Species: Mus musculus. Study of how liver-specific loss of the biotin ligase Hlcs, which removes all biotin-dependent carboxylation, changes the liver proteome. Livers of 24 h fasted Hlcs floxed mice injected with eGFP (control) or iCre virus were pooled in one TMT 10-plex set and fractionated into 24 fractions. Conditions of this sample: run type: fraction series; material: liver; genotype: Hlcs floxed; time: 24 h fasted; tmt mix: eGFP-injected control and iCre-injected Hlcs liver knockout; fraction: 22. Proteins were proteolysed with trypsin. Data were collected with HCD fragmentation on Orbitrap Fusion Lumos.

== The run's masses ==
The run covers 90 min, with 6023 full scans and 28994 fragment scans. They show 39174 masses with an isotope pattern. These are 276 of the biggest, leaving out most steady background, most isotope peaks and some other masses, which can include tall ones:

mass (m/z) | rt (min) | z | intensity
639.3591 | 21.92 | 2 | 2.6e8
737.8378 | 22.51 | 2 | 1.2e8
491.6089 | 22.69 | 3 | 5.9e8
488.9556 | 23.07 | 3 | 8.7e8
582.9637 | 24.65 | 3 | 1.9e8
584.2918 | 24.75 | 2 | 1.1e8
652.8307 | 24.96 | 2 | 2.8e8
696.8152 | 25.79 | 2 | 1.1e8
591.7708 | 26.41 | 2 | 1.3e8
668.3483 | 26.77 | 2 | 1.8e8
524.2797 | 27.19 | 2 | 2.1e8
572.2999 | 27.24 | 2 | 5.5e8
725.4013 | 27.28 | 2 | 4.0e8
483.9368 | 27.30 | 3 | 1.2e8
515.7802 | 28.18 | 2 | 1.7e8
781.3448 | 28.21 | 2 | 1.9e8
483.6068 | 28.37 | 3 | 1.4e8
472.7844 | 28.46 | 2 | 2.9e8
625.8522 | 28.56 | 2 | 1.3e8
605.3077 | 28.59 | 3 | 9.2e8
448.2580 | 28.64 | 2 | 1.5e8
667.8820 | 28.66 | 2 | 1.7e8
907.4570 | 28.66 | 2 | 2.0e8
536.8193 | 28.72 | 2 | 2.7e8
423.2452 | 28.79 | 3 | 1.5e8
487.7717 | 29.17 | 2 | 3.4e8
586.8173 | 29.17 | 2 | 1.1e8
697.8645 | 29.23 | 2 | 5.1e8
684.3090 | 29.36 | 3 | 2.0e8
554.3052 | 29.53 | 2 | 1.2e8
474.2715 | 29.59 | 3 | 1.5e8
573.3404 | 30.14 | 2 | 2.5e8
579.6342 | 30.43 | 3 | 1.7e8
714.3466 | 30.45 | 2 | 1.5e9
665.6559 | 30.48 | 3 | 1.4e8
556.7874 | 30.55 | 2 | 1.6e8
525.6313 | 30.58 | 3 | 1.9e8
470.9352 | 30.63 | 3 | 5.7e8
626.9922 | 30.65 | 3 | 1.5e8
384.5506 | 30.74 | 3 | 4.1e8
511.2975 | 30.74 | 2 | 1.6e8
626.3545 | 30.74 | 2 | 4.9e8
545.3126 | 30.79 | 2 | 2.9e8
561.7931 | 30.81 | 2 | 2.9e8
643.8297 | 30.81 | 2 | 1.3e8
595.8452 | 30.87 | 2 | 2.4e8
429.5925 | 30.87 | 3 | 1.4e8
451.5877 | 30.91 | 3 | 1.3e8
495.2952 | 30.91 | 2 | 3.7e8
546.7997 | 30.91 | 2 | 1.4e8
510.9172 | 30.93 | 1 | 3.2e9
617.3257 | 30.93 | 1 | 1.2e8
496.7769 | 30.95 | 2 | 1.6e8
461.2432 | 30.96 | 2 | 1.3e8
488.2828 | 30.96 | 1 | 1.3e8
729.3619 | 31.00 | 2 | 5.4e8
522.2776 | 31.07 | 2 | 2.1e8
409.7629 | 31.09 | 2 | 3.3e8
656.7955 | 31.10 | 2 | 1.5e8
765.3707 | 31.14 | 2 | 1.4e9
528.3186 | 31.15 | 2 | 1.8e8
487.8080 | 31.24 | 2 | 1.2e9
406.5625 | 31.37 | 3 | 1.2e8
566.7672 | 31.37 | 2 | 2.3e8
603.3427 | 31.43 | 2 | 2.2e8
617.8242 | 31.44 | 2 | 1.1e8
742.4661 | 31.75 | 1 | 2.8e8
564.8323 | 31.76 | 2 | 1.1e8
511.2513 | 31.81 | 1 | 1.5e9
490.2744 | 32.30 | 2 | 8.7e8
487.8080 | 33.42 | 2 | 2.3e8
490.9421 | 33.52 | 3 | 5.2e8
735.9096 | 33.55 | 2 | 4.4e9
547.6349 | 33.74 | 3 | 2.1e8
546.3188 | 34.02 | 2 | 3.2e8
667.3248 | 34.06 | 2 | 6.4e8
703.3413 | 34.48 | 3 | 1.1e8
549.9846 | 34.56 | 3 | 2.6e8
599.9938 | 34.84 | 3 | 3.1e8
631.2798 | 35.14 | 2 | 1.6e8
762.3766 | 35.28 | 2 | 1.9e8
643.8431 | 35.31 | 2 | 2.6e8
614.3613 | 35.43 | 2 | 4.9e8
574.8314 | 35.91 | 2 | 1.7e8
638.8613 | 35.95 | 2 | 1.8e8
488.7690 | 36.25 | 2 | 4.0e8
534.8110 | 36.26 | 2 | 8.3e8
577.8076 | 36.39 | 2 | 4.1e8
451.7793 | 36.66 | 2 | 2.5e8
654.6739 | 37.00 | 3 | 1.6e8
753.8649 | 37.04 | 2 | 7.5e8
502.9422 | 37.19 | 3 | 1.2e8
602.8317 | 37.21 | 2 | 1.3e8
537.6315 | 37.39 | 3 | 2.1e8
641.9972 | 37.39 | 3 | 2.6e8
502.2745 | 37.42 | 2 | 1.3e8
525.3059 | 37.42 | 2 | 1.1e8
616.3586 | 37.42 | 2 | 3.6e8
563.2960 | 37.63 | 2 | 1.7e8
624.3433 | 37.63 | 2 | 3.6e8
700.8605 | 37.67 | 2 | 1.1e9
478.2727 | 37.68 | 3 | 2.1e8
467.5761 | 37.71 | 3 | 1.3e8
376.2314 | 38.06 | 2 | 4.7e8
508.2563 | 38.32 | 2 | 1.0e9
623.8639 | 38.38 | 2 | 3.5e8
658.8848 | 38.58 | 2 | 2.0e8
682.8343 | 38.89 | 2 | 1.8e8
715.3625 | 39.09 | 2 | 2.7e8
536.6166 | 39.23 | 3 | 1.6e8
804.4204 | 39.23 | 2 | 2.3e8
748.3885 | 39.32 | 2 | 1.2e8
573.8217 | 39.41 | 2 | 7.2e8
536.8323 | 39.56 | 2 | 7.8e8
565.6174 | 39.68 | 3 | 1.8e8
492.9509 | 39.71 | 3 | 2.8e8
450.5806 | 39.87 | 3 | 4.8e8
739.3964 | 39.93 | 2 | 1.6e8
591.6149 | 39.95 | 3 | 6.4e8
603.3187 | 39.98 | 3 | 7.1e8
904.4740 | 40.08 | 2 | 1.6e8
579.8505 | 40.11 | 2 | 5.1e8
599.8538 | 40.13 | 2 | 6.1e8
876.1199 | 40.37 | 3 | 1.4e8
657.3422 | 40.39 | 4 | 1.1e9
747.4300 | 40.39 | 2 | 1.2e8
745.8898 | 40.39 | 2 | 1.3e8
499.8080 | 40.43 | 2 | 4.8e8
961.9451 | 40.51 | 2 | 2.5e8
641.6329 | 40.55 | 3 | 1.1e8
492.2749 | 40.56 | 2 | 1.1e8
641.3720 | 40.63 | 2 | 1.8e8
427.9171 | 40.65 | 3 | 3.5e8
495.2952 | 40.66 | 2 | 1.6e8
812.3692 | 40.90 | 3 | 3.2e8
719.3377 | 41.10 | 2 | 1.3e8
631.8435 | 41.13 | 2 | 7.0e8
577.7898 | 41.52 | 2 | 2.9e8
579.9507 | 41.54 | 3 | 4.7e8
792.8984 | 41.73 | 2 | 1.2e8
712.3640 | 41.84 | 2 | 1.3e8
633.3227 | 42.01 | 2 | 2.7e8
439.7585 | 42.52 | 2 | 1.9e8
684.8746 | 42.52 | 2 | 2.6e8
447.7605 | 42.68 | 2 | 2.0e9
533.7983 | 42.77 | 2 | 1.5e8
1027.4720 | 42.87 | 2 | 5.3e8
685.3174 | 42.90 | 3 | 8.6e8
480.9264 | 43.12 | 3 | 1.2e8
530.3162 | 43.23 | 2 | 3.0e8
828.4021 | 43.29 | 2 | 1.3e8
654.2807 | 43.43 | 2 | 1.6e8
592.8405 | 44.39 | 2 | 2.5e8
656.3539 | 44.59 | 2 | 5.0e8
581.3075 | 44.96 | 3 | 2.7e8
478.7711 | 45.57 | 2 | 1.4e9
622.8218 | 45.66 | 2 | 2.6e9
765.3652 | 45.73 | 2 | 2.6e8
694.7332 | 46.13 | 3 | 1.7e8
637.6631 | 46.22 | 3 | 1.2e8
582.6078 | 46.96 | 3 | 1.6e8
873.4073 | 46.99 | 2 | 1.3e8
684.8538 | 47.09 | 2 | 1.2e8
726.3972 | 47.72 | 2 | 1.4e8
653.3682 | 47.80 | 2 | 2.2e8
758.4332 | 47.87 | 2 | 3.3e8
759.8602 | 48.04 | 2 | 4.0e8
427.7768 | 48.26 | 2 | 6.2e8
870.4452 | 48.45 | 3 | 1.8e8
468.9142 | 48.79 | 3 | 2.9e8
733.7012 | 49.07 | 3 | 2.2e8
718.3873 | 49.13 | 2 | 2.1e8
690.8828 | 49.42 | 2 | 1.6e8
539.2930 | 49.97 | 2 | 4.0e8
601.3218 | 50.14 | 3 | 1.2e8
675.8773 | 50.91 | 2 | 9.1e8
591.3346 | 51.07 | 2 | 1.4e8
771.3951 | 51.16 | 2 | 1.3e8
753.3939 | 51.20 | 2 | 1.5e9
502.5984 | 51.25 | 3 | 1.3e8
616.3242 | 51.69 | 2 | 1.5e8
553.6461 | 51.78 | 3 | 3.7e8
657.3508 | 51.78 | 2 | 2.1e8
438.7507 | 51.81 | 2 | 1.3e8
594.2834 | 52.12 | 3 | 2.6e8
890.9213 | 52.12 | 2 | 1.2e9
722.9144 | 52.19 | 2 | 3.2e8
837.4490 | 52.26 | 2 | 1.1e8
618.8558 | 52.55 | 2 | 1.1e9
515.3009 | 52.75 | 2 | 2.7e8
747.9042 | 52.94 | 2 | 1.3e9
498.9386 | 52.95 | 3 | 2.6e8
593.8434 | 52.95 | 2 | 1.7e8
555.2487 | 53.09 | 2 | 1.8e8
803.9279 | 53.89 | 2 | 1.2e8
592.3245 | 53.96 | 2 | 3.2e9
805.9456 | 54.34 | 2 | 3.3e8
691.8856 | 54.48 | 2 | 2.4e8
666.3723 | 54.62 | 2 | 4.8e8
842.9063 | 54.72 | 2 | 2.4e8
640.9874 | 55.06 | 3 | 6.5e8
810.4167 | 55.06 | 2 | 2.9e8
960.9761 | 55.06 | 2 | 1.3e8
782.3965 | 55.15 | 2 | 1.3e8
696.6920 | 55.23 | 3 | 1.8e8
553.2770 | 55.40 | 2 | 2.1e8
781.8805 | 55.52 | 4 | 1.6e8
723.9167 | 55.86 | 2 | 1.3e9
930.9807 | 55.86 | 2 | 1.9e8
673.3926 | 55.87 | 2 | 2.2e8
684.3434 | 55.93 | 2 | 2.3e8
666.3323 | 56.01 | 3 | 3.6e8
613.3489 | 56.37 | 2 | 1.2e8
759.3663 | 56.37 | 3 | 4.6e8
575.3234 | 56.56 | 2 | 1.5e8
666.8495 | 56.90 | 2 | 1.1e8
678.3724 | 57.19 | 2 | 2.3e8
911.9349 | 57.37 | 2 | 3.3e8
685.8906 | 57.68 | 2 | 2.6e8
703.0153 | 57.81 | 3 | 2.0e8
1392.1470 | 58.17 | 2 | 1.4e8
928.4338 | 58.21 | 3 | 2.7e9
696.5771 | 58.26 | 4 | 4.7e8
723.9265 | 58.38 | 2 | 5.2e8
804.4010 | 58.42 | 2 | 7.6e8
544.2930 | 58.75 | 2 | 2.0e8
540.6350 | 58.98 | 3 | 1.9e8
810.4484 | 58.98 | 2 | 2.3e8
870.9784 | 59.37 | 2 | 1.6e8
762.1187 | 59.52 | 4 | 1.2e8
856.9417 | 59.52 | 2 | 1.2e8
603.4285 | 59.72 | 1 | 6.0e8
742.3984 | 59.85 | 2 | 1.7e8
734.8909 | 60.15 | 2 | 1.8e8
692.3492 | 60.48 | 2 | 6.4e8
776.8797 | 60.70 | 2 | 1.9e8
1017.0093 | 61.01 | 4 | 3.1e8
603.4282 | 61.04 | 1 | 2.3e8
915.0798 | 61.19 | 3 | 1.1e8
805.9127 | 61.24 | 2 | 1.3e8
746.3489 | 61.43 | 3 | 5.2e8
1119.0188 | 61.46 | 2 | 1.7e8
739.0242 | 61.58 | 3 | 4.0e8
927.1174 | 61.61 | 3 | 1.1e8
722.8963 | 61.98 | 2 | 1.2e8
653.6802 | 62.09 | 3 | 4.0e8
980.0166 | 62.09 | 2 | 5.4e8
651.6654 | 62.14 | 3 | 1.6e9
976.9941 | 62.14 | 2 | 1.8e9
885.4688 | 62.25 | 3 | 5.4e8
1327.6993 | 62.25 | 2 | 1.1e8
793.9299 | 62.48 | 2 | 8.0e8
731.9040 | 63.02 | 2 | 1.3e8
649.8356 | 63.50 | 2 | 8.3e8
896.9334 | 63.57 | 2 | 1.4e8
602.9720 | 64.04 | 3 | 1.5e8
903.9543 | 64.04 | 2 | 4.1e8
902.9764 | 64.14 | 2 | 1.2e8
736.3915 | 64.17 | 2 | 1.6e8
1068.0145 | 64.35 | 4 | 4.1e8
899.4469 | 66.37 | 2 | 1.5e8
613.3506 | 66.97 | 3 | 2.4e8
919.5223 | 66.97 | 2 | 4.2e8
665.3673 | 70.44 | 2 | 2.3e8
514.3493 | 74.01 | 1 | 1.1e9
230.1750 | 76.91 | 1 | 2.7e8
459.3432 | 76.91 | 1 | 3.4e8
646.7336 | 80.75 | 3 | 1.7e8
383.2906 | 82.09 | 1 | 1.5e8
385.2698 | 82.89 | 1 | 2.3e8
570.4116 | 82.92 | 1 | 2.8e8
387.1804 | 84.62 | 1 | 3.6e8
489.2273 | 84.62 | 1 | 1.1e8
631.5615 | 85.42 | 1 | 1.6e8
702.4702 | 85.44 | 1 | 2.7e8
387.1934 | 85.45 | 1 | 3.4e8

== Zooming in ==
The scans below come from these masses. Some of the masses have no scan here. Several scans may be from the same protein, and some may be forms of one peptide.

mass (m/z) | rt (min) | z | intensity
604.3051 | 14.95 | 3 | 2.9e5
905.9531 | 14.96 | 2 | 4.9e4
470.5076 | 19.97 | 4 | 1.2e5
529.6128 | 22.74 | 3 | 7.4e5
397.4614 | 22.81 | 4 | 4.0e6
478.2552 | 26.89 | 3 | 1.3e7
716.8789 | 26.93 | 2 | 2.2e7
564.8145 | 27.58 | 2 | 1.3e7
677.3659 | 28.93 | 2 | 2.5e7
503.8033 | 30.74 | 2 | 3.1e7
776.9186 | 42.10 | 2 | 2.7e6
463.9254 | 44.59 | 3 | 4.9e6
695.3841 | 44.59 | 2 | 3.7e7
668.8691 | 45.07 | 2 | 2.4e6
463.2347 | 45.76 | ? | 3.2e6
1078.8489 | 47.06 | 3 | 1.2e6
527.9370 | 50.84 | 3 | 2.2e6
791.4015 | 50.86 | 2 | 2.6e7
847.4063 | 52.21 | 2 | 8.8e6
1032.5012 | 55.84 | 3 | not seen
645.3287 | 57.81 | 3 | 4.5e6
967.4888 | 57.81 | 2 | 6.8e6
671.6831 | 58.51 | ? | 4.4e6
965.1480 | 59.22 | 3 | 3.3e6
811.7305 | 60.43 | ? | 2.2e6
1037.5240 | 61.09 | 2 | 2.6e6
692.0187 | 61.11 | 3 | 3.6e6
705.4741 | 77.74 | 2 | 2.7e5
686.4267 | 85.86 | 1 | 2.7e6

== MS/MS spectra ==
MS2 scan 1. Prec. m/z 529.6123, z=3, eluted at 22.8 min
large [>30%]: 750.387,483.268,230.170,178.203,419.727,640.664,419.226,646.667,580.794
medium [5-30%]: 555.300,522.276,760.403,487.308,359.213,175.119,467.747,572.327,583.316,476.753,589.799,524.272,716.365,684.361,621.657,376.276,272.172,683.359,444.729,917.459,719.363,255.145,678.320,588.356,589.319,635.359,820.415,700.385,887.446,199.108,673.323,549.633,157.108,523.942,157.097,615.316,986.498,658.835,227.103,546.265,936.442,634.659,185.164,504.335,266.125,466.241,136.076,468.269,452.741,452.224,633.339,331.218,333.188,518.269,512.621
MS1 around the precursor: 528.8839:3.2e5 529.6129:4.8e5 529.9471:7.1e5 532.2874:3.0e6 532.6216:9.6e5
Putative peptide: [TMT6plex]-EYLDHQSGRPR
Match probability: 99%
Peak annotations: 175.119 is y1; 272.172 is y2; 572.327 is y5; 700.385 is y6; 419.226 is y7^2; 359.213 is b1; 522.276 is b2; 635.359 is b3; 750.387 is b4; 887.446 is b5; 157.108 is y1-H2O; 255.145 is y2-NH3; 468.269 is y4-NH3; 555.300 is y5-NH3; 683.359 is y6-NH3; 820.415 is y7-NH3; 524.272 is y9-H2O^2; 331.218 is a1; 523.942 is p-NH3^3; 136.076 is imm(Y); 230.170 is intact tag

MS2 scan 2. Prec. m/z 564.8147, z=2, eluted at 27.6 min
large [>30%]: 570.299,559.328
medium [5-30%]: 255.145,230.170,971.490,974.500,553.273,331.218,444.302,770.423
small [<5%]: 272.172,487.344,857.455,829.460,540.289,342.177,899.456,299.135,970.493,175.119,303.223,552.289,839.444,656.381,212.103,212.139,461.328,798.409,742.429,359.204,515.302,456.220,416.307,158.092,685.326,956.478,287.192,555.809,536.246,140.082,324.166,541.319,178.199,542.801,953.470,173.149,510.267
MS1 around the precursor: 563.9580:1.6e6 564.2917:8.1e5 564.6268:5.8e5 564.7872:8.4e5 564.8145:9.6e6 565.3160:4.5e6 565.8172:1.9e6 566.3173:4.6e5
Putative peptide: [TMT6plex]-TLDPNSPR
Match probability: 99%
Peak annotations: 175.119 is y1; 272.172 is y2; 359.204 is y3; 570.299 is y5; 685.326 is y6; 798.409 is y7; 331.218 is b1; 444.302 is b2; 559.328 is b3; 656.381 is b4; 770.423 is b5; 857.455 is b6; 158.092 is y1-NH3; 255.145 is y2-NH3; 342.177 is y3-NH3; 456.220 is y4-NH3; 552.289 is y5-H2O; 553.273 is y5-NH3; 541.319 is b3-H2O; 839.444 is b6-H2O; 303.223 is a1; 416.307 is a2; 742.429 is a5; 829.460 is a6; 555.809 is p-H2O^2; 212.103 is internal PN; 299.135 is internal PNS; 230.170 is intact tag

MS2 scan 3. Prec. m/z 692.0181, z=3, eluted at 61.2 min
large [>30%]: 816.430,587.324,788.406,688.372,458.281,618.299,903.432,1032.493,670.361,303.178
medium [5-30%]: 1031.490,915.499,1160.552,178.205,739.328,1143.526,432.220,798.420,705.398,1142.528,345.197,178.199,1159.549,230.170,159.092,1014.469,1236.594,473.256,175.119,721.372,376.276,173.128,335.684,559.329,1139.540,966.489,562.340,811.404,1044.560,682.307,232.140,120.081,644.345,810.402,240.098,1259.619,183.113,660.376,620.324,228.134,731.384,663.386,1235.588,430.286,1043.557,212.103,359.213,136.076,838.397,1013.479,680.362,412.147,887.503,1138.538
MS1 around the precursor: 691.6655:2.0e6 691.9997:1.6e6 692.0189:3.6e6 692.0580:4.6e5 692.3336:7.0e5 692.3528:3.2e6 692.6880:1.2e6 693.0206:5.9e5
Putative peptide: [TMT6plex]-DIETQVQQDGLWEAGR
Match probability: 99%
Peak annotations: 175.119 is y1; 232.140 is y2; 303.178 is y3; 432.220 is y4; 618.299 is y5; 731.384 is y6; 788.406 is y7; 903.432 is y8; 1031.490 is y9; 1159.549 is y10; 345.197 is b1; 458.281 is b2; 587.324 is b3; 688.372 is b4; 816.430 is b5; 915.499 is b6; 1043.557 is b7; 1013.479 is y9-H2O; 1014.469 is y9-NH3; 1142.528 is y10-NH3; 670.361 is b4-H2O; 798.420 is b5-H2O; 430.286 is a2; 559.329 is a3; 660.376 is a4; 887.503 is a6; 228.134 is internal QV; 159.092 is imm(W); 230.170 is intact tag; 1032.493 is y9 iso1; 1143.526 is y10-NH3 iso1; 1160.552 is y10 iso1
Another precursor seems to contribute: [TMT6plex]-EYC[Carbamidomethyl]GVPGDGYEELIRS, 3+, precursor 691.67. Ions: 682.307 is b3; 739.328 is b4; 838.397 is b5; 966.489 is y8; 1138.538 is y10; 1235.588 is y11

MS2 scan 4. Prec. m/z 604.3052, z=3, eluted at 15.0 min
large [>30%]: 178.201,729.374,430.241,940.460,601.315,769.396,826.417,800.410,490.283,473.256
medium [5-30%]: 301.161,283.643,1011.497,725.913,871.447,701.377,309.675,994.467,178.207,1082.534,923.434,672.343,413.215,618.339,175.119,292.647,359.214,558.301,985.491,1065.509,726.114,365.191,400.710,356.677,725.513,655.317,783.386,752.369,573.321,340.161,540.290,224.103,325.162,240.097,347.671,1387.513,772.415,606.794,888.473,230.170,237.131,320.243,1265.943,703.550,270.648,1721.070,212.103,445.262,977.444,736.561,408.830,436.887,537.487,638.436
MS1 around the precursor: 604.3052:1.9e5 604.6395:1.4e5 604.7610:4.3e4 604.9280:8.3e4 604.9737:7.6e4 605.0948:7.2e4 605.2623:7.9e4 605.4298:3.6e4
Putative peptide: [TMT6plex]-ENQQAANGPNQPSAR
Match probability: 99%
Peak annotations: 175.119 is y1; 430.241 is y4; 558.301 is y5; 672.343 is y6; 769.396 is y7; 826.417 is y8; 940.460 is y9; 1011.497 is y10; 1082.534 is y11; 359.214 is b1; 473.256 is b2; 601.315 is b3; 729.374 is b4; 800.410 is b5; 871.447 is b6; 985.491 is b7; 413.215 is y4-NH3; 540.290 is y5-H2O; 270.648 is y5-H2O^2; 655.317 is y6-NH3; 752.369 is y7-NH3; 923.434 is y9-NH3; 994.467 is y10-NH3; 1065.509 is y11-NH3; 783.386 is b5-NH3; 445.262 is a2; 573.321 is a3; 701.377 is a4; 772.415 is a5; 212.103 is internal PN; 340.161 is internal PNQ; 230.170 is intact tag

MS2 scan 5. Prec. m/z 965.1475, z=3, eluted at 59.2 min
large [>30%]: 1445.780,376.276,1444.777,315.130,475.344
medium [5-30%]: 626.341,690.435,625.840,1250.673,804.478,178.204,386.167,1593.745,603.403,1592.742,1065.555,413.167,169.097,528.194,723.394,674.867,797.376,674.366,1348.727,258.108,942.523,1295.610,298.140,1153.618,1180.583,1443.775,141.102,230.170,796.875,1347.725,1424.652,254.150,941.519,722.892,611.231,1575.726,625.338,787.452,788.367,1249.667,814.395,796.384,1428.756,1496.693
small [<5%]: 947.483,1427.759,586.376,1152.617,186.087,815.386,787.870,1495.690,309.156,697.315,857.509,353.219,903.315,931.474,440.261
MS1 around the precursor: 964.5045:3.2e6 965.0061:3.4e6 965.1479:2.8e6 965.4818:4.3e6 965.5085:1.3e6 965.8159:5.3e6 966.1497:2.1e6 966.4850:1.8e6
Putative peptide: VSTTENSLVALSVPAEDDTC[Carbamidomethyl]NSQVK[TMT6plex]
Match probability: 99%
Peak annotations: 376.276 is y1; 475.344 is y2; 603.403 is y3; 690.435 is y4; 804.478 is y5; 1065.555 is y7; 1180.583 is y8; 1295.610 is y9; 1424.652 is y10; 1495.690 is y11; 1592.742 is y12; 796.875 is y12^2; 931.474 is b9; 586.376 is y3-NH3; 787.452 is y5-NH3; 947.483 is y6-NH3; 1575.726 is y12-NH3; 787.870 is y12-H2O^2; 788.367 is y12-NH3^2; 169.097 is b2-H2O; 814.395 is b8-H2O; 815.386 is b8-NH3; 298.140 is internal PAE; 413.167 is internal PAED; 528.194 is internal PAEDD; 230.170 is intact tag; 797.376 is y12^2 iso1; 1496.693 is y11 iso1; 1593.745 is y12 iso1

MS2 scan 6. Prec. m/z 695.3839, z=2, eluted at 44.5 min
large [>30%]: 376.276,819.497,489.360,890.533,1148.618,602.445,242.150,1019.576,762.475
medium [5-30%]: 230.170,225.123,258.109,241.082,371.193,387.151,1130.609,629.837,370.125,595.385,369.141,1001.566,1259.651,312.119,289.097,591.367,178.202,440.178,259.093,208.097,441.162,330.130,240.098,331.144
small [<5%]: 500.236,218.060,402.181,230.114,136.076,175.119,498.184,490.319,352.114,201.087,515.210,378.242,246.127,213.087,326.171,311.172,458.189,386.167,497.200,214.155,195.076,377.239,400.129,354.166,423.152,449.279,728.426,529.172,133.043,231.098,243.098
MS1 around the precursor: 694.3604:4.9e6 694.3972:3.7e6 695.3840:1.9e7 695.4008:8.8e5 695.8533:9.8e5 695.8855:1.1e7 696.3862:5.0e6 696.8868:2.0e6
Putative peptide: IQEEAGC[Carbamidomethyl]LIK[TMT6plex]
Match probability: 99%
Peak annotations: 376.276 is y1; 489.360 is y2; 602.445 is y3; 762.475 is y4; 819.497 is y5; 890.533 is y6; 1019.576 is y7; 1148.618 is y8; 242.150 is b2; 371.193 is b3; 500.236 is b4; 1001.566 is y7-H2O; 1130.609 is y8-H2O; 1259.651 is y9-NH3; 629.837 is y9-H2O^2; 225.123 is b2-NH3; 354.166 is b3-NH3; 214.155 is a2; 201.087 is internal EA; 218.060 is internal GC[Carbamidomethyl]; 230.114 is internal QE-CO; 231.098 is internal EE-CO; 240.098 is internal QE-H2O; 241.082 is internal EE-H2O; 258.109 is internal QE; 259.093 is internal EE; 289.097 is internal AGC[Carbamidomethyl]; 312.119 is internal EEA-H2O; 330.130 is internal EEA; 331.144 is internal GC[Carbamidomethyl]L; 369.141 is internal QEE-H2O; 387.151 is internal QEE; 402.181 is internal AGC[Carbamidomethyl]L; 458.189 is internal QEEA; 133.043 is imm(C(cam)); 230.170 is intact tag

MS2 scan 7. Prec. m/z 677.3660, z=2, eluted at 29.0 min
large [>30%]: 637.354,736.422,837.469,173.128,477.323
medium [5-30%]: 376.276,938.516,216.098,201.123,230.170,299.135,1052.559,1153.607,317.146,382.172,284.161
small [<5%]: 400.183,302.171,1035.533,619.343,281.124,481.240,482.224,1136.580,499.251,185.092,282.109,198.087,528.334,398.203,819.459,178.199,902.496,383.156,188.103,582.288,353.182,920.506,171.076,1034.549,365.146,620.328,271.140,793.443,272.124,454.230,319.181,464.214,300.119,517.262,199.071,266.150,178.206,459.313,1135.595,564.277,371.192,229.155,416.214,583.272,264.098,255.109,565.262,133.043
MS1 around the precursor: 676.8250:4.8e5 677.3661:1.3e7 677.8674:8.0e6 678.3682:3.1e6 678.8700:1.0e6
Putative peptide: SITNTTVC[Carbamidomethyl]TK[TMT6plex]
Match probability: 99%
Peak annotations: 376.276 is y1; 477.323 is y2; 637.354 is y3; 736.422 is y4; 837.469 is y5; 938.516 is y6; 1052.559 is y7; 1153.607 is y8; 201.123 is b2; 302.171 is b3; 416.214 is b4; 517.262 is b5; 459.313 is y2-H2O; 619.343 is y3-H2O; 620.328 is y3-NH3; 819.459 is y5-H2O; 920.506 is y6-H2O; 1034.549 is y7-H2O; 1035.533 is y7-NH3; 1135.595 is y8-H2O; 1136.580 is y8-NH3; 284.161 is b3-H2O; 398.203 is b4-H2O; 499.251 is b5-H2O; 173.128 is a2; 188.103 is internal TN-CO; 198.087 is internal TN-H2O; 216.098 is internal TN; 299.135 is internal TNT-H2O; 317.146 is internal TNT; 133.043 is imm(C(cam)); 230.170 is intact tag

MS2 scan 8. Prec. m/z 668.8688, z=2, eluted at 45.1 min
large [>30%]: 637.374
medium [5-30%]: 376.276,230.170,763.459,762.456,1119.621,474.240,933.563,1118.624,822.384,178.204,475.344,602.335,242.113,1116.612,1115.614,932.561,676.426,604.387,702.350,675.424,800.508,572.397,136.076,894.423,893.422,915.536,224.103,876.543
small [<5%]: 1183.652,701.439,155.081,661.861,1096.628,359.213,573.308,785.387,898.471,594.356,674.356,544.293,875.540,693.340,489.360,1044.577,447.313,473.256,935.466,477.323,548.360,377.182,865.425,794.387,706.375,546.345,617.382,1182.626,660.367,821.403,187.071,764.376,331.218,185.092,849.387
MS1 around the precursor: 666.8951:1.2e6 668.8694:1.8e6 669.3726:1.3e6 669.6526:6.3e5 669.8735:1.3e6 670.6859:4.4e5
Putative peptide: GPSYGLSAEVK[TMT6plex]
Match probability: 99%
Peak annotations: 376.276 is y1; 475.344 is y2; 604.387 is y3; 675.424 is y4; 762.456 is y5; 875.540 is y6; 932.561 is y7; 155.081 is b2; 242.113 is b3; 915.536 is y7-NH3; 224.103 is b3-H2O; 136.076 is imm(Y); 230.170 is intact tag

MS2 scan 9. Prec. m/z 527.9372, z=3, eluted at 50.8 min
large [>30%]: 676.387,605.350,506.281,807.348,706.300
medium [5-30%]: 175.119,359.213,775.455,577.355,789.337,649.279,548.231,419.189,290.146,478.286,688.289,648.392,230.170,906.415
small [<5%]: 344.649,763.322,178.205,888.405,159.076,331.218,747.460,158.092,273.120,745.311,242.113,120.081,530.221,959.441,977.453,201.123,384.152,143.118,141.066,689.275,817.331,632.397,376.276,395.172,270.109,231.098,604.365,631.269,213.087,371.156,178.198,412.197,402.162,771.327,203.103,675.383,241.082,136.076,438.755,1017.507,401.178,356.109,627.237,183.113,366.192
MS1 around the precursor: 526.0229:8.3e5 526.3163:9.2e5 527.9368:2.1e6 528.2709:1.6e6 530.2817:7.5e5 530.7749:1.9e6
Putative peptide: [TMT6plex]-EFVAVTGTEEDR
Match probability: 99%
Peak annotations: 175.119 is y1; 290.146 is y2; 419.189 is y3; 548.231 is y4; 649.279 is y5; 706.300 is y6; 807.348 is y7; 906.415 is y8; 977.453 is y9; 359.213 is b1; 506.281 is b2; 605.350 is b3; 676.387 is b4; 775.455 is b5; 158.092 is y1-NH3; 273.120 is y2-NH3; 401.178 is y3-H2O; 402.162 is y3-NH3; 530.221 is y4-H2O; 631.269 is y5-H2O; 688.289 is y6-H2O; 689.275 is y6-NH3; 344.649 is y6-H2O^2; 789.337 is y7-H2O; 395.172 is y7-H2O^2; 888.405 is y8-H2O; 959.441 is y9-H2O; 331.218 is a1; 478.286 is a2; 577.355 is a3; 648.392 is a4; 747.460 is a5; 141.066 is internal TG-H2O; 159.076 is internal TG; 183.113 is internal VT-H2O; 201.123 is internal VT; 203.103 is internal TE-CO; 213.087 is internal TE-H2O; 231.098 is internal TE; 120.081 is imm(F); 230.170 is intact tag

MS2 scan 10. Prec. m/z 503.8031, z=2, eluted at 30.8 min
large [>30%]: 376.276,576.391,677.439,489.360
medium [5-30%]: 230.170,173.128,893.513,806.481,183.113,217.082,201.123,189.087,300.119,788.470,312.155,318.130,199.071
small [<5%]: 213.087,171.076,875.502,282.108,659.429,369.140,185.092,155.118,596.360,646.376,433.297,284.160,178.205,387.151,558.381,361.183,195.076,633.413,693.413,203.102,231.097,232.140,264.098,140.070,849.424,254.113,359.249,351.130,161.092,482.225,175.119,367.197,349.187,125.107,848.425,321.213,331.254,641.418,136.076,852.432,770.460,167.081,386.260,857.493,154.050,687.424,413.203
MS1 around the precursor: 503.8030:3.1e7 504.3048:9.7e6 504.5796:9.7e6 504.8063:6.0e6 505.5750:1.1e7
Putative peptide: LSETSIK[TMT6plex]
Match probability: 99%
Peak annotations: 376.276 is y1; 489.360 is y2; 576.391 is y3; 677.439 is y4; 806.481 is y5; 893.513 is y6; 201.123 is b2; 359.249 is y1-NH3; 558.381 is y3-H2O; 659.429 is y4-H2O; 788.470 is y5-H2O; 875.502 is y6-H2O; 183.113 is b2-H2O; 312.155 is b3-H2O; 413.203 is b4-H2O; 173.128 is a2; 161.092 is internal TS-CO; 171.076 is internal TS-H2O; 189.087 is internal TS; 199.071 is internal SE-H2O; 203.102 is internal ET-CO; 213.087 is internal ET-H2O; 217.082 is internal SE; 231.097 is internal ET; 300.119 is internal SET-H2O; 318.130 is internal SET; 230.170 is intact tag

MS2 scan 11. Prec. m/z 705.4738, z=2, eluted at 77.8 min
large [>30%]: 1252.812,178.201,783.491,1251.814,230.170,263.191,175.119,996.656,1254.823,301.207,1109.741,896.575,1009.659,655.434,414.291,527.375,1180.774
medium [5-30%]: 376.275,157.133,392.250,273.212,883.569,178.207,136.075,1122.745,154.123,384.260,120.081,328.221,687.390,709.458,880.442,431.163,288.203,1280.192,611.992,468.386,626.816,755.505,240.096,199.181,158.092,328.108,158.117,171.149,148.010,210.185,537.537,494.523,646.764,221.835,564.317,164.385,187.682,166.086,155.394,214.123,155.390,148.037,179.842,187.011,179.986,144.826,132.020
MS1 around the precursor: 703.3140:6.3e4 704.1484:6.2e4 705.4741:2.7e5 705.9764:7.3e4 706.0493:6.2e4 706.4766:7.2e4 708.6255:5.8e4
Putative peptide: [TMT6plex]-AILQQILLLR
Match probability: 99%
Peak annotations: 175.119 is y1; 288.203 is y2; 755.505 is y6; 883.569 is y7; 996.656 is y8; 1109.741 is y9; 301.207 is b1; 414.291 is b2; 527.375 is b3; 655.434 is b4; 783.491 is b5; 896.575 is b6; 1009.659 is b7; 1122.745 is b8; 158.092 is y1-NH3; 384.260 is y3-NH3; 273.212 is a1; 230.170 is intact tag

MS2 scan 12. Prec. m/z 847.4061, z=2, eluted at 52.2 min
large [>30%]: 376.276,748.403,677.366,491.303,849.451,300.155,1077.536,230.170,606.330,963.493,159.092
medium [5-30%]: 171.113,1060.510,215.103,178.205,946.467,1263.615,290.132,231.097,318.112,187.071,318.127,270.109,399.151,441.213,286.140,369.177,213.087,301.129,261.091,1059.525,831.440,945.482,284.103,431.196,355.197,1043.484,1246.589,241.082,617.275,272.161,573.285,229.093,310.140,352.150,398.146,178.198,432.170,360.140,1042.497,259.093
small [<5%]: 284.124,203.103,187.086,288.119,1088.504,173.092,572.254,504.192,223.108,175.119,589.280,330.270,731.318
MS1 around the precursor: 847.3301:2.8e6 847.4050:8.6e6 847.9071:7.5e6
Putative peptide: LGEMWNNTAADDK[TMT6plex]
Match probability: 99%
Peak annotations: 376.276 is y1; 491.303 is y2; 606.330 is y3; 677.366 is y4; 748.403 is y5; 849.451 is y6; 963.493 is y7; 1077.536 is y8; 1263.615 is y9; 171.113 is b2; 300.155 is b3; 431.196 is b4; 617.275 is b5; 731.318 is b6; 831.440 is y6-H2O; 945.482 is y7-H2O; 946.467 is y7-NH3; 1059.525 is y8-H2O; 1060.510 is y8-NH3; 1246.589 is y9-NH3; 272.161 is a3; 589.280 is a5; 173.092 is internal TA; 187.071 is internal GE; 229.093 is internal NN; 261.091 is internal EM; 290.132 is internal MW-CO; 301.129 is internal WN; 318.112 is internal GEM; 318.127 is internal MW; 432.170 is internal MWN; 504.192 is internal GEMW; 159.092 is imm(W); 230.170 is intact tag

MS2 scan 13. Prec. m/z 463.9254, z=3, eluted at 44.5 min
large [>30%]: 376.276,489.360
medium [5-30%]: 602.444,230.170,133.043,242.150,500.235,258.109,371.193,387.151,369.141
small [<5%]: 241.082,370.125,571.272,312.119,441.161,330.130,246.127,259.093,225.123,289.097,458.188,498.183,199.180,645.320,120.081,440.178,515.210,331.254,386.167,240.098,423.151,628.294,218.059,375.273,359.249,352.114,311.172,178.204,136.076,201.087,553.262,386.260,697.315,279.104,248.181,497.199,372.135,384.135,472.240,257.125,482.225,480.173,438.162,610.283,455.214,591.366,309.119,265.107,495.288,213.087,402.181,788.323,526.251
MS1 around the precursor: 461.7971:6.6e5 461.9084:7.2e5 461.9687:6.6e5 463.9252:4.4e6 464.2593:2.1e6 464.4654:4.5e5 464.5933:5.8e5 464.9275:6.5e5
The same neutral mass as scan 6, in a different charge state and at about the same time. Shared peaks include that scan's b2, b3, b4, y1, y2 and y3.
Putative peptide: IQEEAGC[Carbamidomethyl]LIK[TMT6plex]
Match probability: 99%
Peak annotations: 376.276 is y1; 489.360 is y2; 602.444 is y3; 242.150 is b2; 371.193 is b3; 500.235 is b4; 571.272 is b5; 628.294 is b6; 788.323 is b7; 359.249 is y1-NH3; 225.123 is b2-NH3; 482.225 is b4-H2O; 553.262 is b5-H2O; 610.283 is b6-H2O; 472.240 is a4; 201.087 is internal EA; 218.059 is internal GC[Carbamidomethyl]; 240.098 is internal QE-H2O; 241.082 is internal EE-H2O; 258.109 is internal QE; 259.093 is internal EE; 289.097 is internal AGC[Carbamidomethyl]; 312.119 is internal EEA-H2O; 330.130 is internal EEA; 369.141 is internal QEE-H2O; 387.151 is internal QEE; 402.181 is internal AGC[Carbamidomethyl]L; 458.188 is internal QEEA; 133.043 is imm(C(cam)); 230.170 is intact tag

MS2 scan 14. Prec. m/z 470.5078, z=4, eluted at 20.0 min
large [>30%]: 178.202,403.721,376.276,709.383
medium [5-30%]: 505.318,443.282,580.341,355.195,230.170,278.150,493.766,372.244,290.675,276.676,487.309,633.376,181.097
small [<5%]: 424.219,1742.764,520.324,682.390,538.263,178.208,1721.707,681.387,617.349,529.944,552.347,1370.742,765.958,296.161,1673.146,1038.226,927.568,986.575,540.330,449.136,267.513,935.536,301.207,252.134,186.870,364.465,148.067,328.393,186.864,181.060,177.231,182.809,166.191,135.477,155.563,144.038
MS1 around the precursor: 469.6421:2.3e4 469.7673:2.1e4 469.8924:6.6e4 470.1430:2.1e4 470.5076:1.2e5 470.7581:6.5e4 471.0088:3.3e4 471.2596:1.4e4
Putative peptide: [TMT6plex]-AAAHEPPTQNQEK[TMT6plex]
Match probability: 99%
Peak annotations: 376.276 is y1; 505.318 is y2; 633.376 is y3; 301.207 is b1; 372.244 is b2; 443.282 is b3; 580.341 is b4; 290.675 is b4^2; 709.383 is b5; 355.195 is b5^2; 403.721 is b6^2; 487.309 is y2-H2O; 493.766 is b8-H2O^2; 552.347 is a4; 681.387 is a5; 278.150 is internal PPT-H2O; 296.161 is internal PPT; 424.219 is internal PPTQ; 538.263 is internal PPTQN; 230.170 is intact tag

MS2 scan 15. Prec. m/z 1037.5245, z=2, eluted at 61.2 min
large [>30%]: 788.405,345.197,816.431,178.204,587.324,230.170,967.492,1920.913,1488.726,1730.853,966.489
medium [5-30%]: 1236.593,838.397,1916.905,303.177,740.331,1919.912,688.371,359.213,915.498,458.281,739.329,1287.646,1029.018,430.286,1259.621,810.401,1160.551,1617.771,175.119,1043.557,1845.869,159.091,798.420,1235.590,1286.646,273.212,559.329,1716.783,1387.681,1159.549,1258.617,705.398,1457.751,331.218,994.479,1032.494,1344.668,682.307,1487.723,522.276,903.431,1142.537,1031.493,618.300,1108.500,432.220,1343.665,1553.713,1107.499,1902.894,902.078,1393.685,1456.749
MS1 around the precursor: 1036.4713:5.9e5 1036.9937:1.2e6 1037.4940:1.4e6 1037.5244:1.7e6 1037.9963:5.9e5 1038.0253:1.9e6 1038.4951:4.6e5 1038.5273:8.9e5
Same neutral mass as scan 3, in a different charge state and at about the same time. The peaks in common include that scan's y1, y3, y4, y5, y7, y8, y9 and y10.
Putative peptide: [TMT6plex]-DIETQVQQDGLWEAGR
Match probability: 99%
Peak annotations: 175.119 is y1; 303.177 is y3; 432.220 is y4; 618.300 is y5; 788.405 is y7; 903.431 is y8; 1031.493 is y9; 1159.549 is y10; 1258.617 is y11; 1487.723 is y13; 345.197 is b1; 458.281 is b2; 587.324 is b3; 688.371 is b4; 816.431 is b5; 915.498 is b6; 1043.557 is b7; 1286.646 is b9; 1343.665 is b10; 1456.749 is b11; 798.420 is b5-H2O; 430.286 is a2; 559.329 is a3; 1029.018 is p-NH3^2; 159.091 is imm(W); 230.170 is intact tag; 1032.494 is y9 iso1; 1287.646 is b9 iso1; 1344.668 is b10 iso1; 1457.751 is b11 iso1
Another precursor seems to contribute: [TMT6plex]-EYC[Carbamidomethyl]GVPGDGYEELIRS, 2+, precursor 1036.99. Ions: 522.276 is b2; 682.307 is b3; 739.329 is b4; 838.397 is b5; 966.489 is y8; 1107.499 is b8; 1235.590 is y11

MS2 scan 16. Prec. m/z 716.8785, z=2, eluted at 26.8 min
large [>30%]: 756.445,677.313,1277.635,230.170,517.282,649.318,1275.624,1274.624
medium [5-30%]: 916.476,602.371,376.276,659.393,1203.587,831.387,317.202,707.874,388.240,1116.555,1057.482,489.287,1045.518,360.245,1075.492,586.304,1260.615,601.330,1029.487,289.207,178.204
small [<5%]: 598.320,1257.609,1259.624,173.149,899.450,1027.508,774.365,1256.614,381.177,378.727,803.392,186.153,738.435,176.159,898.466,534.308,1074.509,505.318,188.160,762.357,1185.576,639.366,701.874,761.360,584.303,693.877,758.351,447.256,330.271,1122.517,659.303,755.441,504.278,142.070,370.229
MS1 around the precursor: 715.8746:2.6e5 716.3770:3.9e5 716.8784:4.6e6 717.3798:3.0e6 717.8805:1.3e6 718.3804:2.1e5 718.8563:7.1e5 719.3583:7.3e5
Putative peptide: [TMT6plex]-SAEC[Carbamidomethyl]PGPEK[TMT6plex]
Match probability: 99%
Peak annotations: 376.276 is y1; 505.318 is y2; 602.371 is y3; 659.393 is y4; 756.445 is y5; 378.727 is y5^2; 916.476 is y6; 1045.518 is y7; 1116.555 is y8; 317.202 is b1; 388.240 is b2; 517.282 is b3; 677.313 is b4; 774.365 is b5; 831.387 is b6; 1057.482 is b8; 738.435 is y5-H2O; 898.466 is y6-H2O; 899.450 is y6-NH3; 1027.508 is y7-H2O; 370.229 is b2-H2O; 659.303 is b4-H2O; 289.207 is a1; 360.245 is a2; 489.287 is a3; 649.318 is a4; 803.392 is a6; 1029.487 is a8; 707.874 is p-H2O^2; 381.177 is internal PGPE; 230.170 is intact tag

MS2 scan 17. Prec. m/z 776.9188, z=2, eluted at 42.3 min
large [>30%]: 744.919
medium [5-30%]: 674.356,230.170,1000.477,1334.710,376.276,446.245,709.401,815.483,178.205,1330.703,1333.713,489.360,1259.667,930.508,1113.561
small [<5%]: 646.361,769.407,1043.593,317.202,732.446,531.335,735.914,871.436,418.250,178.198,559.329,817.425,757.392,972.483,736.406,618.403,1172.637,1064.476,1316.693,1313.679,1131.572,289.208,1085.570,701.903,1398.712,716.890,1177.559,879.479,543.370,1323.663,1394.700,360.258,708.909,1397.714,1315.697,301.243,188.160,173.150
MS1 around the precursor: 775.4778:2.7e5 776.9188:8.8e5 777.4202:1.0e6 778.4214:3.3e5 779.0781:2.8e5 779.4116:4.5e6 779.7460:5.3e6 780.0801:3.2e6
Putative peptide: [TMT6plex]-SEIDM[Oxidation]NEIK[TMT6plex]
Match probability: 99%
Peak annotations: 376.276 is y1; 489.360 is y2; 618.403 is y3; 732.446 is y4; 879.479 is y5; 317.202 is b1; 446.245 is b2; 559.329 is b3; 674.356 is b4; 1064.476 is b7; 1177.559 is b8; 815.483 is y5-CH4SO; 930.508 is y6-CH4SO; 1043.593 is y7-CH4SO; 1172.637 is y8-CH4SO; 757.392 is b5-CH4SO; 871.436 is b6-CH4SO; 1000.477 is b7-CH4SO; 1113.561 is b8-CH4SO; 289.208 is a1; 418.250 is a2; 531.335 is a3; 646.361 is a4; 744.919 is p-CH4SO^2; 230.170 is intact tag

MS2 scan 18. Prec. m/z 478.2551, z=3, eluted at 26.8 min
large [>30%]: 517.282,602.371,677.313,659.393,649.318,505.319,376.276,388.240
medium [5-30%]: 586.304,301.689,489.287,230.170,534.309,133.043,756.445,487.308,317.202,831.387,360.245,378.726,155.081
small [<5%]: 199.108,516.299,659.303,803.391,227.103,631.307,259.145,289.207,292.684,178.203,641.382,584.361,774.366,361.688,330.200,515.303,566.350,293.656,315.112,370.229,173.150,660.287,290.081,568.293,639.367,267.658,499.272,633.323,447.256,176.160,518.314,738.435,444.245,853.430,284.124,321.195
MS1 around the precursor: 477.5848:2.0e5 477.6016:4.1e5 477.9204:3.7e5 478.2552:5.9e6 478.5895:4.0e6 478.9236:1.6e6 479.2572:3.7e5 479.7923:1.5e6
Same neutral mass as scan 16, at another charge and at about the same time. Recurring here: scan 16's b5, b6, y1, y2, y3, y4, y5 and y5^2.
Putative peptide: [TMT6plex]-SAEC[Carbamidomethyl]PGPEK[TMT6plex]
Match probability: 99%
Peak annotations: 376.276 is y1; 505.319 is y2; 602.371 is y3; 301.689 is y3^2; 659.393 is y4; 330.200 is y4^2; 756.445 is y5; 378.726 is y5^2; 317.202 is b1; 388.240 is b2; 517.282 is b3; 677.313 is b4; 774.366 is b5; 831.387 is b6; 487.308 is y2-H2O; 584.361 is y3-H2O; 292.684 is y3-H2O^2; 641.382 is y4-H2O; 321.195 is y4-H2O^2; 738.435 is y5-H2O; 370.229 is b2-H2O; 499.272 is b3-H2O; 659.303 is b4-H2O; 289.207 is a1; 360.245 is a2; 489.287 is a3; 649.318 is a4; 803.391 is a6; 155.081 is internal PG; 199.108 is internal PE-CO; 227.103 is internal PE; 284.124 is internal GPE; 290.081 is internal EC[Carbamidomethyl]; 315.112 is internal C[Carbamidomethyl]PG; 133.043 is imm(C(cam)); 230.170 is intact tag

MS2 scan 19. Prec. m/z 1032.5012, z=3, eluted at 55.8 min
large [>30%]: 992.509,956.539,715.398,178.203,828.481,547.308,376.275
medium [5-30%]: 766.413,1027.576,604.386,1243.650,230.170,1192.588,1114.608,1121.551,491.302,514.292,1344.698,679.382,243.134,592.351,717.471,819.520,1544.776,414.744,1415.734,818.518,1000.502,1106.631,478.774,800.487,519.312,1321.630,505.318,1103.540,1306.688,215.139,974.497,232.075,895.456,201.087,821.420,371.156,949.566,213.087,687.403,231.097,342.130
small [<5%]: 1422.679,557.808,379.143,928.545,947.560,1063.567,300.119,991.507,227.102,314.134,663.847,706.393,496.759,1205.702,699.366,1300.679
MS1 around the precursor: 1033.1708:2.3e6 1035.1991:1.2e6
Putative peptide: [TMT6plex]-GPYPALQASETAEETEAEPESSSEK[TMT6plex]
Match probability: 99%
Peak annotations: 376.275 is y1; 505.318 is y2; 592.351 is y3; 679.382 is y4; 766.413 is y5; 895.456 is y6; 992.509 is y7; 496.759 is y7^2; 1121.551 is y8; 1192.588 is y9; 1321.630 is y10; 1422.679 is y11; 547.308 is b3; 715.398 is b5; 828.481 is b6; 956.539 is b7; 1027.576 is b8; 1114.608 is b9; 1243.650 is b10; 1344.698 is b11; 1415.734 is b12; 1544.776 is b13; 974.497 is y7-H2O; 1103.540 is y8-H2O; 519.312 is a3; 687.403 is a5; 800.487 is a6; 928.545 is a7; 201.087 is internal AE; 213.087 is internal ET-H2O; 227.102 is internal EP; 231.097 is internal ET; 314.134 is internal PES; 230.170 is intact tag

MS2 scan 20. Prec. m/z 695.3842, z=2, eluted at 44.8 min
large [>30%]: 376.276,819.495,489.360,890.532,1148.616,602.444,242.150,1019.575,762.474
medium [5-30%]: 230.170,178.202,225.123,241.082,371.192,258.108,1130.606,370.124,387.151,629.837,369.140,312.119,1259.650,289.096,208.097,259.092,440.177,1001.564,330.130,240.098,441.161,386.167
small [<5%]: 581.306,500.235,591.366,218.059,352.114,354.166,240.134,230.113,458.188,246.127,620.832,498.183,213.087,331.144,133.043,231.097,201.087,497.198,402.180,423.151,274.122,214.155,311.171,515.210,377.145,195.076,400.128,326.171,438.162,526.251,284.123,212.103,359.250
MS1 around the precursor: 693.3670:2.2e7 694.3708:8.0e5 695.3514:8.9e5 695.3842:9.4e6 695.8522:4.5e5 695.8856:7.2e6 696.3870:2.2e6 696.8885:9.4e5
The same neutral mass as scan 13, in a different charge state and at about the same time. Shared peaks include that scan's b2, b3, b4, y1, y2 and y3.
Putative peptide: IQEEAGC[Carbamidomethyl]LIK[TMT6plex]
Match probability: 99%
Peak annotations: 376.276 is y1; 489.360 is y2; 602.444 is y3; 762.474 is y4; 819.495 is y5; 890.532 is y6; 1019.575 is y7; 1148.616 is y8; 242.150 is b2; 371.192 is b3; 500.235 is b4; 359.250 is y1-NH3; 1001.564 is y7-H2O; 1130.606 is y8-H2O; 1259.650 is y9-NH3; 629.837 is y9-H2O^2; 225.123 is b2-NH3; 354.166 is b3-NH3; 214.155 is a2; 201.087 is internal EA; 218.059 is internal GC[Carbamidomethyl]; 230.113 is internal QE-CO; 231.097 is internal EE-CO; 240.098 is internal QE-H2O; 241.082 is internal EE-H2O; 246.127 is internal C[Carbamidomethyl]L-CO; 258.108 is internal QE; 259.092 is internal EE; 274.122 is internal C[Carbamidomethyl]L; 289.096 is internal AGC[Carbamidomethyl]; 312.119 is internal EEA-H2O; 330.130 is internal EEA; 331.144 is internal GC[Carbamidomethyl]L; 369.140 is internal QEE-H2O; 387.151 is internal QEE; 402.180 is internal AGC[Carbamidomethyl]L; 458.188 is internal QEEA; 133.043 is imm(C(cam)); 230.170 is intact tag

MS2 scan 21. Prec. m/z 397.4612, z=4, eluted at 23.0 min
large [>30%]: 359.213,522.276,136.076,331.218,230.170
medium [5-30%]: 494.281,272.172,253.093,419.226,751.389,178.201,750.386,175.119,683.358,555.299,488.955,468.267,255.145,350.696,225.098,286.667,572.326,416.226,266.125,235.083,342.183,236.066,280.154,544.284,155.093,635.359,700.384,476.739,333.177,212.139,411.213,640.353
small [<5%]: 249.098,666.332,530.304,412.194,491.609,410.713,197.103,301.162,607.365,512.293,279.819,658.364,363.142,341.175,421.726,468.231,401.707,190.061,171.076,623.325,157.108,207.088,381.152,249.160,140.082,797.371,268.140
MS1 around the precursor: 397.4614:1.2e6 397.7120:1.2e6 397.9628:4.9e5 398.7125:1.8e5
Same neutral mass as scan 1, at another charge and at about the same time. The peaks in common include scan 1's b2, b3, b4, y1, y2, y5, y6 and y7^2.
Putative peptide: [TMT6plex]-EYLDHQSGRPR
Match probability: 99%
Peak annotations: 175.119 is y1; 272.172 is y2; 572.326 is y5; 286.667 is y5^2; 700.384 is y6; 350.696 is y6^2; 419.226 is y7^2; 279.819 is y7^3; 476.739 is y8^2; 359.213 is b1; 522.276 is b2; 635.359 is b3; 750.386 is b4; 157.108 is y1-H2O; 255.145 is y2-NH3; 468.267 is y4-NH3; 555.299 is y5-NH3; 683.358 is y6-NH3; 342.183 is y6-NH3^2; 410.713 is y7-NH3^2; 468.231 is y8-NH3^2; 331.218 is a1; 494.281 is a2; 607.365 is a3; 225.098 is internal DH-CO; 253.093 is internal DH; 266.125 is internal HQ; 301.162 is internal SGR; 381.152 is internal DHQ; 136.076 is imm(Y); 230.170 is intact tag

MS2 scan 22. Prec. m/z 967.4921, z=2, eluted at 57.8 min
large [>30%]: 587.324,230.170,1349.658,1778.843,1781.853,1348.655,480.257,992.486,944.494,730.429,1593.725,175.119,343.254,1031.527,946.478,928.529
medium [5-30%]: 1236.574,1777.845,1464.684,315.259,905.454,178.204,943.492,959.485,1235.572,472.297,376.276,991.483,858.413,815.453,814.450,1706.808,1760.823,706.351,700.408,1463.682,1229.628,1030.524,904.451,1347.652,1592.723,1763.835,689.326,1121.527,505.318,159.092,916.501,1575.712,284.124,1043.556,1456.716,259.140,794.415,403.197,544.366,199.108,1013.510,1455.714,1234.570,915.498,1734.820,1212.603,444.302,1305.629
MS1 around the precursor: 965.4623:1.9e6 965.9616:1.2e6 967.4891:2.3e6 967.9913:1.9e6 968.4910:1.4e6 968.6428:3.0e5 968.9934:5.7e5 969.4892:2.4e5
Putative peptide: [TMT6plex]-LEDINESPTPEGFTR
Match probability: 99%
Peak annotations: 175.119 is y1; 480.257 is y4; 706.351 is y6; 904.451 is y8; 991.483 is y9; 1234.570 is y11; 1347.652 is y12; 343.254 is b1; 472.297 is b2; 587.324 is b3; 700.408 is b4; 814.450 is b5; 943.492 is b6; 1030.524 is b7; 259.140 is y2-NH3; 689.326 is y6-NH3; 315.259 is a1; 444.302 is a2; 915.498 is a6; 284.124 is internal PEG; 230.170 is intact tag; 815.453 is b5 iso1

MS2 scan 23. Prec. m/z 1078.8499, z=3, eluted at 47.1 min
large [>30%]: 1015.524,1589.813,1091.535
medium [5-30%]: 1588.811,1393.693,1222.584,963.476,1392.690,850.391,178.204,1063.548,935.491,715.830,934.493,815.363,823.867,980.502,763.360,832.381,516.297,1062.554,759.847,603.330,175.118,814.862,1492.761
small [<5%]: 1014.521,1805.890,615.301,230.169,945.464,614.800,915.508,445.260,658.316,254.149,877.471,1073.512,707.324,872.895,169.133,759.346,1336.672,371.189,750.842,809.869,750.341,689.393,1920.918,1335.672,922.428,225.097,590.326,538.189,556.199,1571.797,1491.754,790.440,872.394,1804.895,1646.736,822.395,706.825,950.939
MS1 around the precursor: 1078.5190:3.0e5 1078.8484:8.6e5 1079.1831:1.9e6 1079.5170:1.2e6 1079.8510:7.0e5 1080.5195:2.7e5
Putative peptide: [TMT6plex]-SQASC[Carbamidomethyl]SLQHSDSEPVGIC[Carbamidomethyl]QGSTVQSSLR
Match probability: 99%
Peak annotations: 175.118 is y1; 590.326 is y5; 689.393 is y6; 790.440 is y7; 877.471 is y8; 934.493 is y9; 1062.554 is y10; 1222.584 is y11; 1335.672 is y12; 1392.690 is y13; 1491.754 is y14; 1588.811 is y15; 1804.895 is y17; 445.260 is b2; 516.297 is b3; 603.330 is b4; 763.360 is b5; 850.391 is b6; 963.476 is b7; 1091.535 is b8; 614.800 is b9^2; 658.316 is b10^2; 715.830 is b11^2; 759.346 is b12^2; 1646.736 is b13; 823.867 is b13^2; 872.394 is b14^2; 1571.797 is y15-NH3; 832.381 is b6-H2O; 945.464 is b7-H2O; 706.825 is b11-H2O^2; 750.341 is b12-H2O^2; 814.862 is b13-H2O^2; 822.395 is a6; 225.097 is internal HS; 254.149 is internal PVG; 230.169 is intact tag; 615.301 is b9^2 iso1; 707.324 is b11-H2O^2 iso1; 750.842 is b12-H2O^2 iso1; 759.847 is b12^2 iso1; 815.363 is b13-H2O^2 iso1; 872.895 is b14^2 iso1; 935.491 is y9 iso1; 1336.672 is y12 iso1; 1393.693 is y13 iso1; 1492.761 is y14 iso1; 1589.813 is y15 iso1; 1805.890 is y17 iso1

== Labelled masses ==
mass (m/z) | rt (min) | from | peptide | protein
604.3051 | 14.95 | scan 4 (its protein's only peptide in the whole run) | [TMT6plex]-ENQQAANGPNQPSAR | Ybx3 (rests on one peptide)
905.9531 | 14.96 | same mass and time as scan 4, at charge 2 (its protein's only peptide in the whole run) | [TMT6plex]-ENQQAANGPNQPSAR | Ybx3 (rests on one peptide)
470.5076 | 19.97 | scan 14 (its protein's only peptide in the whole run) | [TMT6plex]-AAAHEPPTQNQEK[TMT6plex] | Tars3 (rests on one peptide)
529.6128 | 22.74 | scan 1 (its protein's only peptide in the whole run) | [TMT6plex]-EYLDHQSGRPR | Gm4952 (rests on one peptide)
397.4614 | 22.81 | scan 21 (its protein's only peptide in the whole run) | [TMT6plex]-EYLDHQSGRPR | Gm4952 (rests on one peptide)
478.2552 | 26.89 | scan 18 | [TMT6plex]-SAEC[Carbamidomethyl]PGPEK[TMT6plex] | Fetub
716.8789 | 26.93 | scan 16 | [TMT6plex]-SAEC[Carbamidomethyl]PGPEK[TMT6plex] | Fetub
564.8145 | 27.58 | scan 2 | [TMT6plex]-TLDPNSPR | Cyp2a12 (or a close relative)
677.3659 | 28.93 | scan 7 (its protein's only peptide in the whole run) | SITNTTVC[Carbamidomethyl]TK[TMT6plex] | Sf1 (rests on one peptide)
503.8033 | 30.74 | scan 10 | LSETSIK[TMT6plex] | Lima1
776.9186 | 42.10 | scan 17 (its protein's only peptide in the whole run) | [TMT6plex]-SEIDM[Oxidation]NEIK[TMT6plex] | Anxa1 (rests on one peptide)
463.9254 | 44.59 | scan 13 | IQEEAGC[Carbamidomethyl]LIK[TMT6plex] | Cyp2a12
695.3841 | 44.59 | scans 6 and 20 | IQEEAGC[Carbamidomethyl]LIK[TMT6plex] | Cyp2a12
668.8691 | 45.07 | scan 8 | GPSYGLSAEVK[TMT6plex] | Cnn3 (or a close relative)
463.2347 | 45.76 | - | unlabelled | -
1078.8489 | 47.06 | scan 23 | [TMT6plex]-SQASC[Carbamidomethyl]SLQHSDSEPVGIC[Carbamidomethyl]QGSTVQSSLR | Fetub
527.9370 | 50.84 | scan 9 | [TMT6plex]-EFVAVTGTEEDR | Nsfl1c
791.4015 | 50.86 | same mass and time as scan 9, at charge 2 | [TMT6plex]-EFVAVTGTEEDR | Nsfl1c
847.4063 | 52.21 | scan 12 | LGEMWNNTAADDK[TMT6plex] | Hmgb1
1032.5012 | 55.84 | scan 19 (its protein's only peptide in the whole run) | [TMT6plex]-GPYPALQASETAEETEAEPESSSEK[TMT6plex] | Ddhd2 (rests on one peptide)
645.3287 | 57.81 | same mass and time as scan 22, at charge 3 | [TMT6plex]-LEDINESPTPEGFTR | Cyp2a12
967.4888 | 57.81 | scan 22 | [TMT6plex]-LEDINESPTPEGFTR | Cyp2a12
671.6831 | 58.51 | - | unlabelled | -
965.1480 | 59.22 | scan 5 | VSTTENSLVALSVPAEDDTC[Carbamidomethyl]NSQVK[TMT6plex] | Lima1
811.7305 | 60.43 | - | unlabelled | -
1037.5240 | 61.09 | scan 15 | [TMT6plex]-DIETQVQQDGLWEAGR | H6pd
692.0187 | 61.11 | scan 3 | [TMT6plex]-DIETQVQQDGLWEAGR | H6pd
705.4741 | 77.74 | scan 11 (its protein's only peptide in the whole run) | [TMT6plex]-AILQQILLLR | Tbc1d1 (rests on one peptide)
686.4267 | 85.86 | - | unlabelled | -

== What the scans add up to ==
- Scans 2, 6, 13, 20 and 22: 3 peptides of Cytochrome P450 2A12 (Cyp2a12, P56593). These scans cover residues 148-157, 257-264 and 466-480 of its 492 residues. 1 of the peptides could also come from a close relative.
- Scans 5 and 10: 2 peptides of LIM domain and actin-binding protein 1 (Lima1, Q9ERG0). These scans cover residues 262-268 and 323-347 of its 753 residues.
- Scans 16, 18 and 23: 2 peptides of Fetuin-B (Fetub, Q9QXC1). These scans cover residues 220-247 and 371-379 of its 388 residues.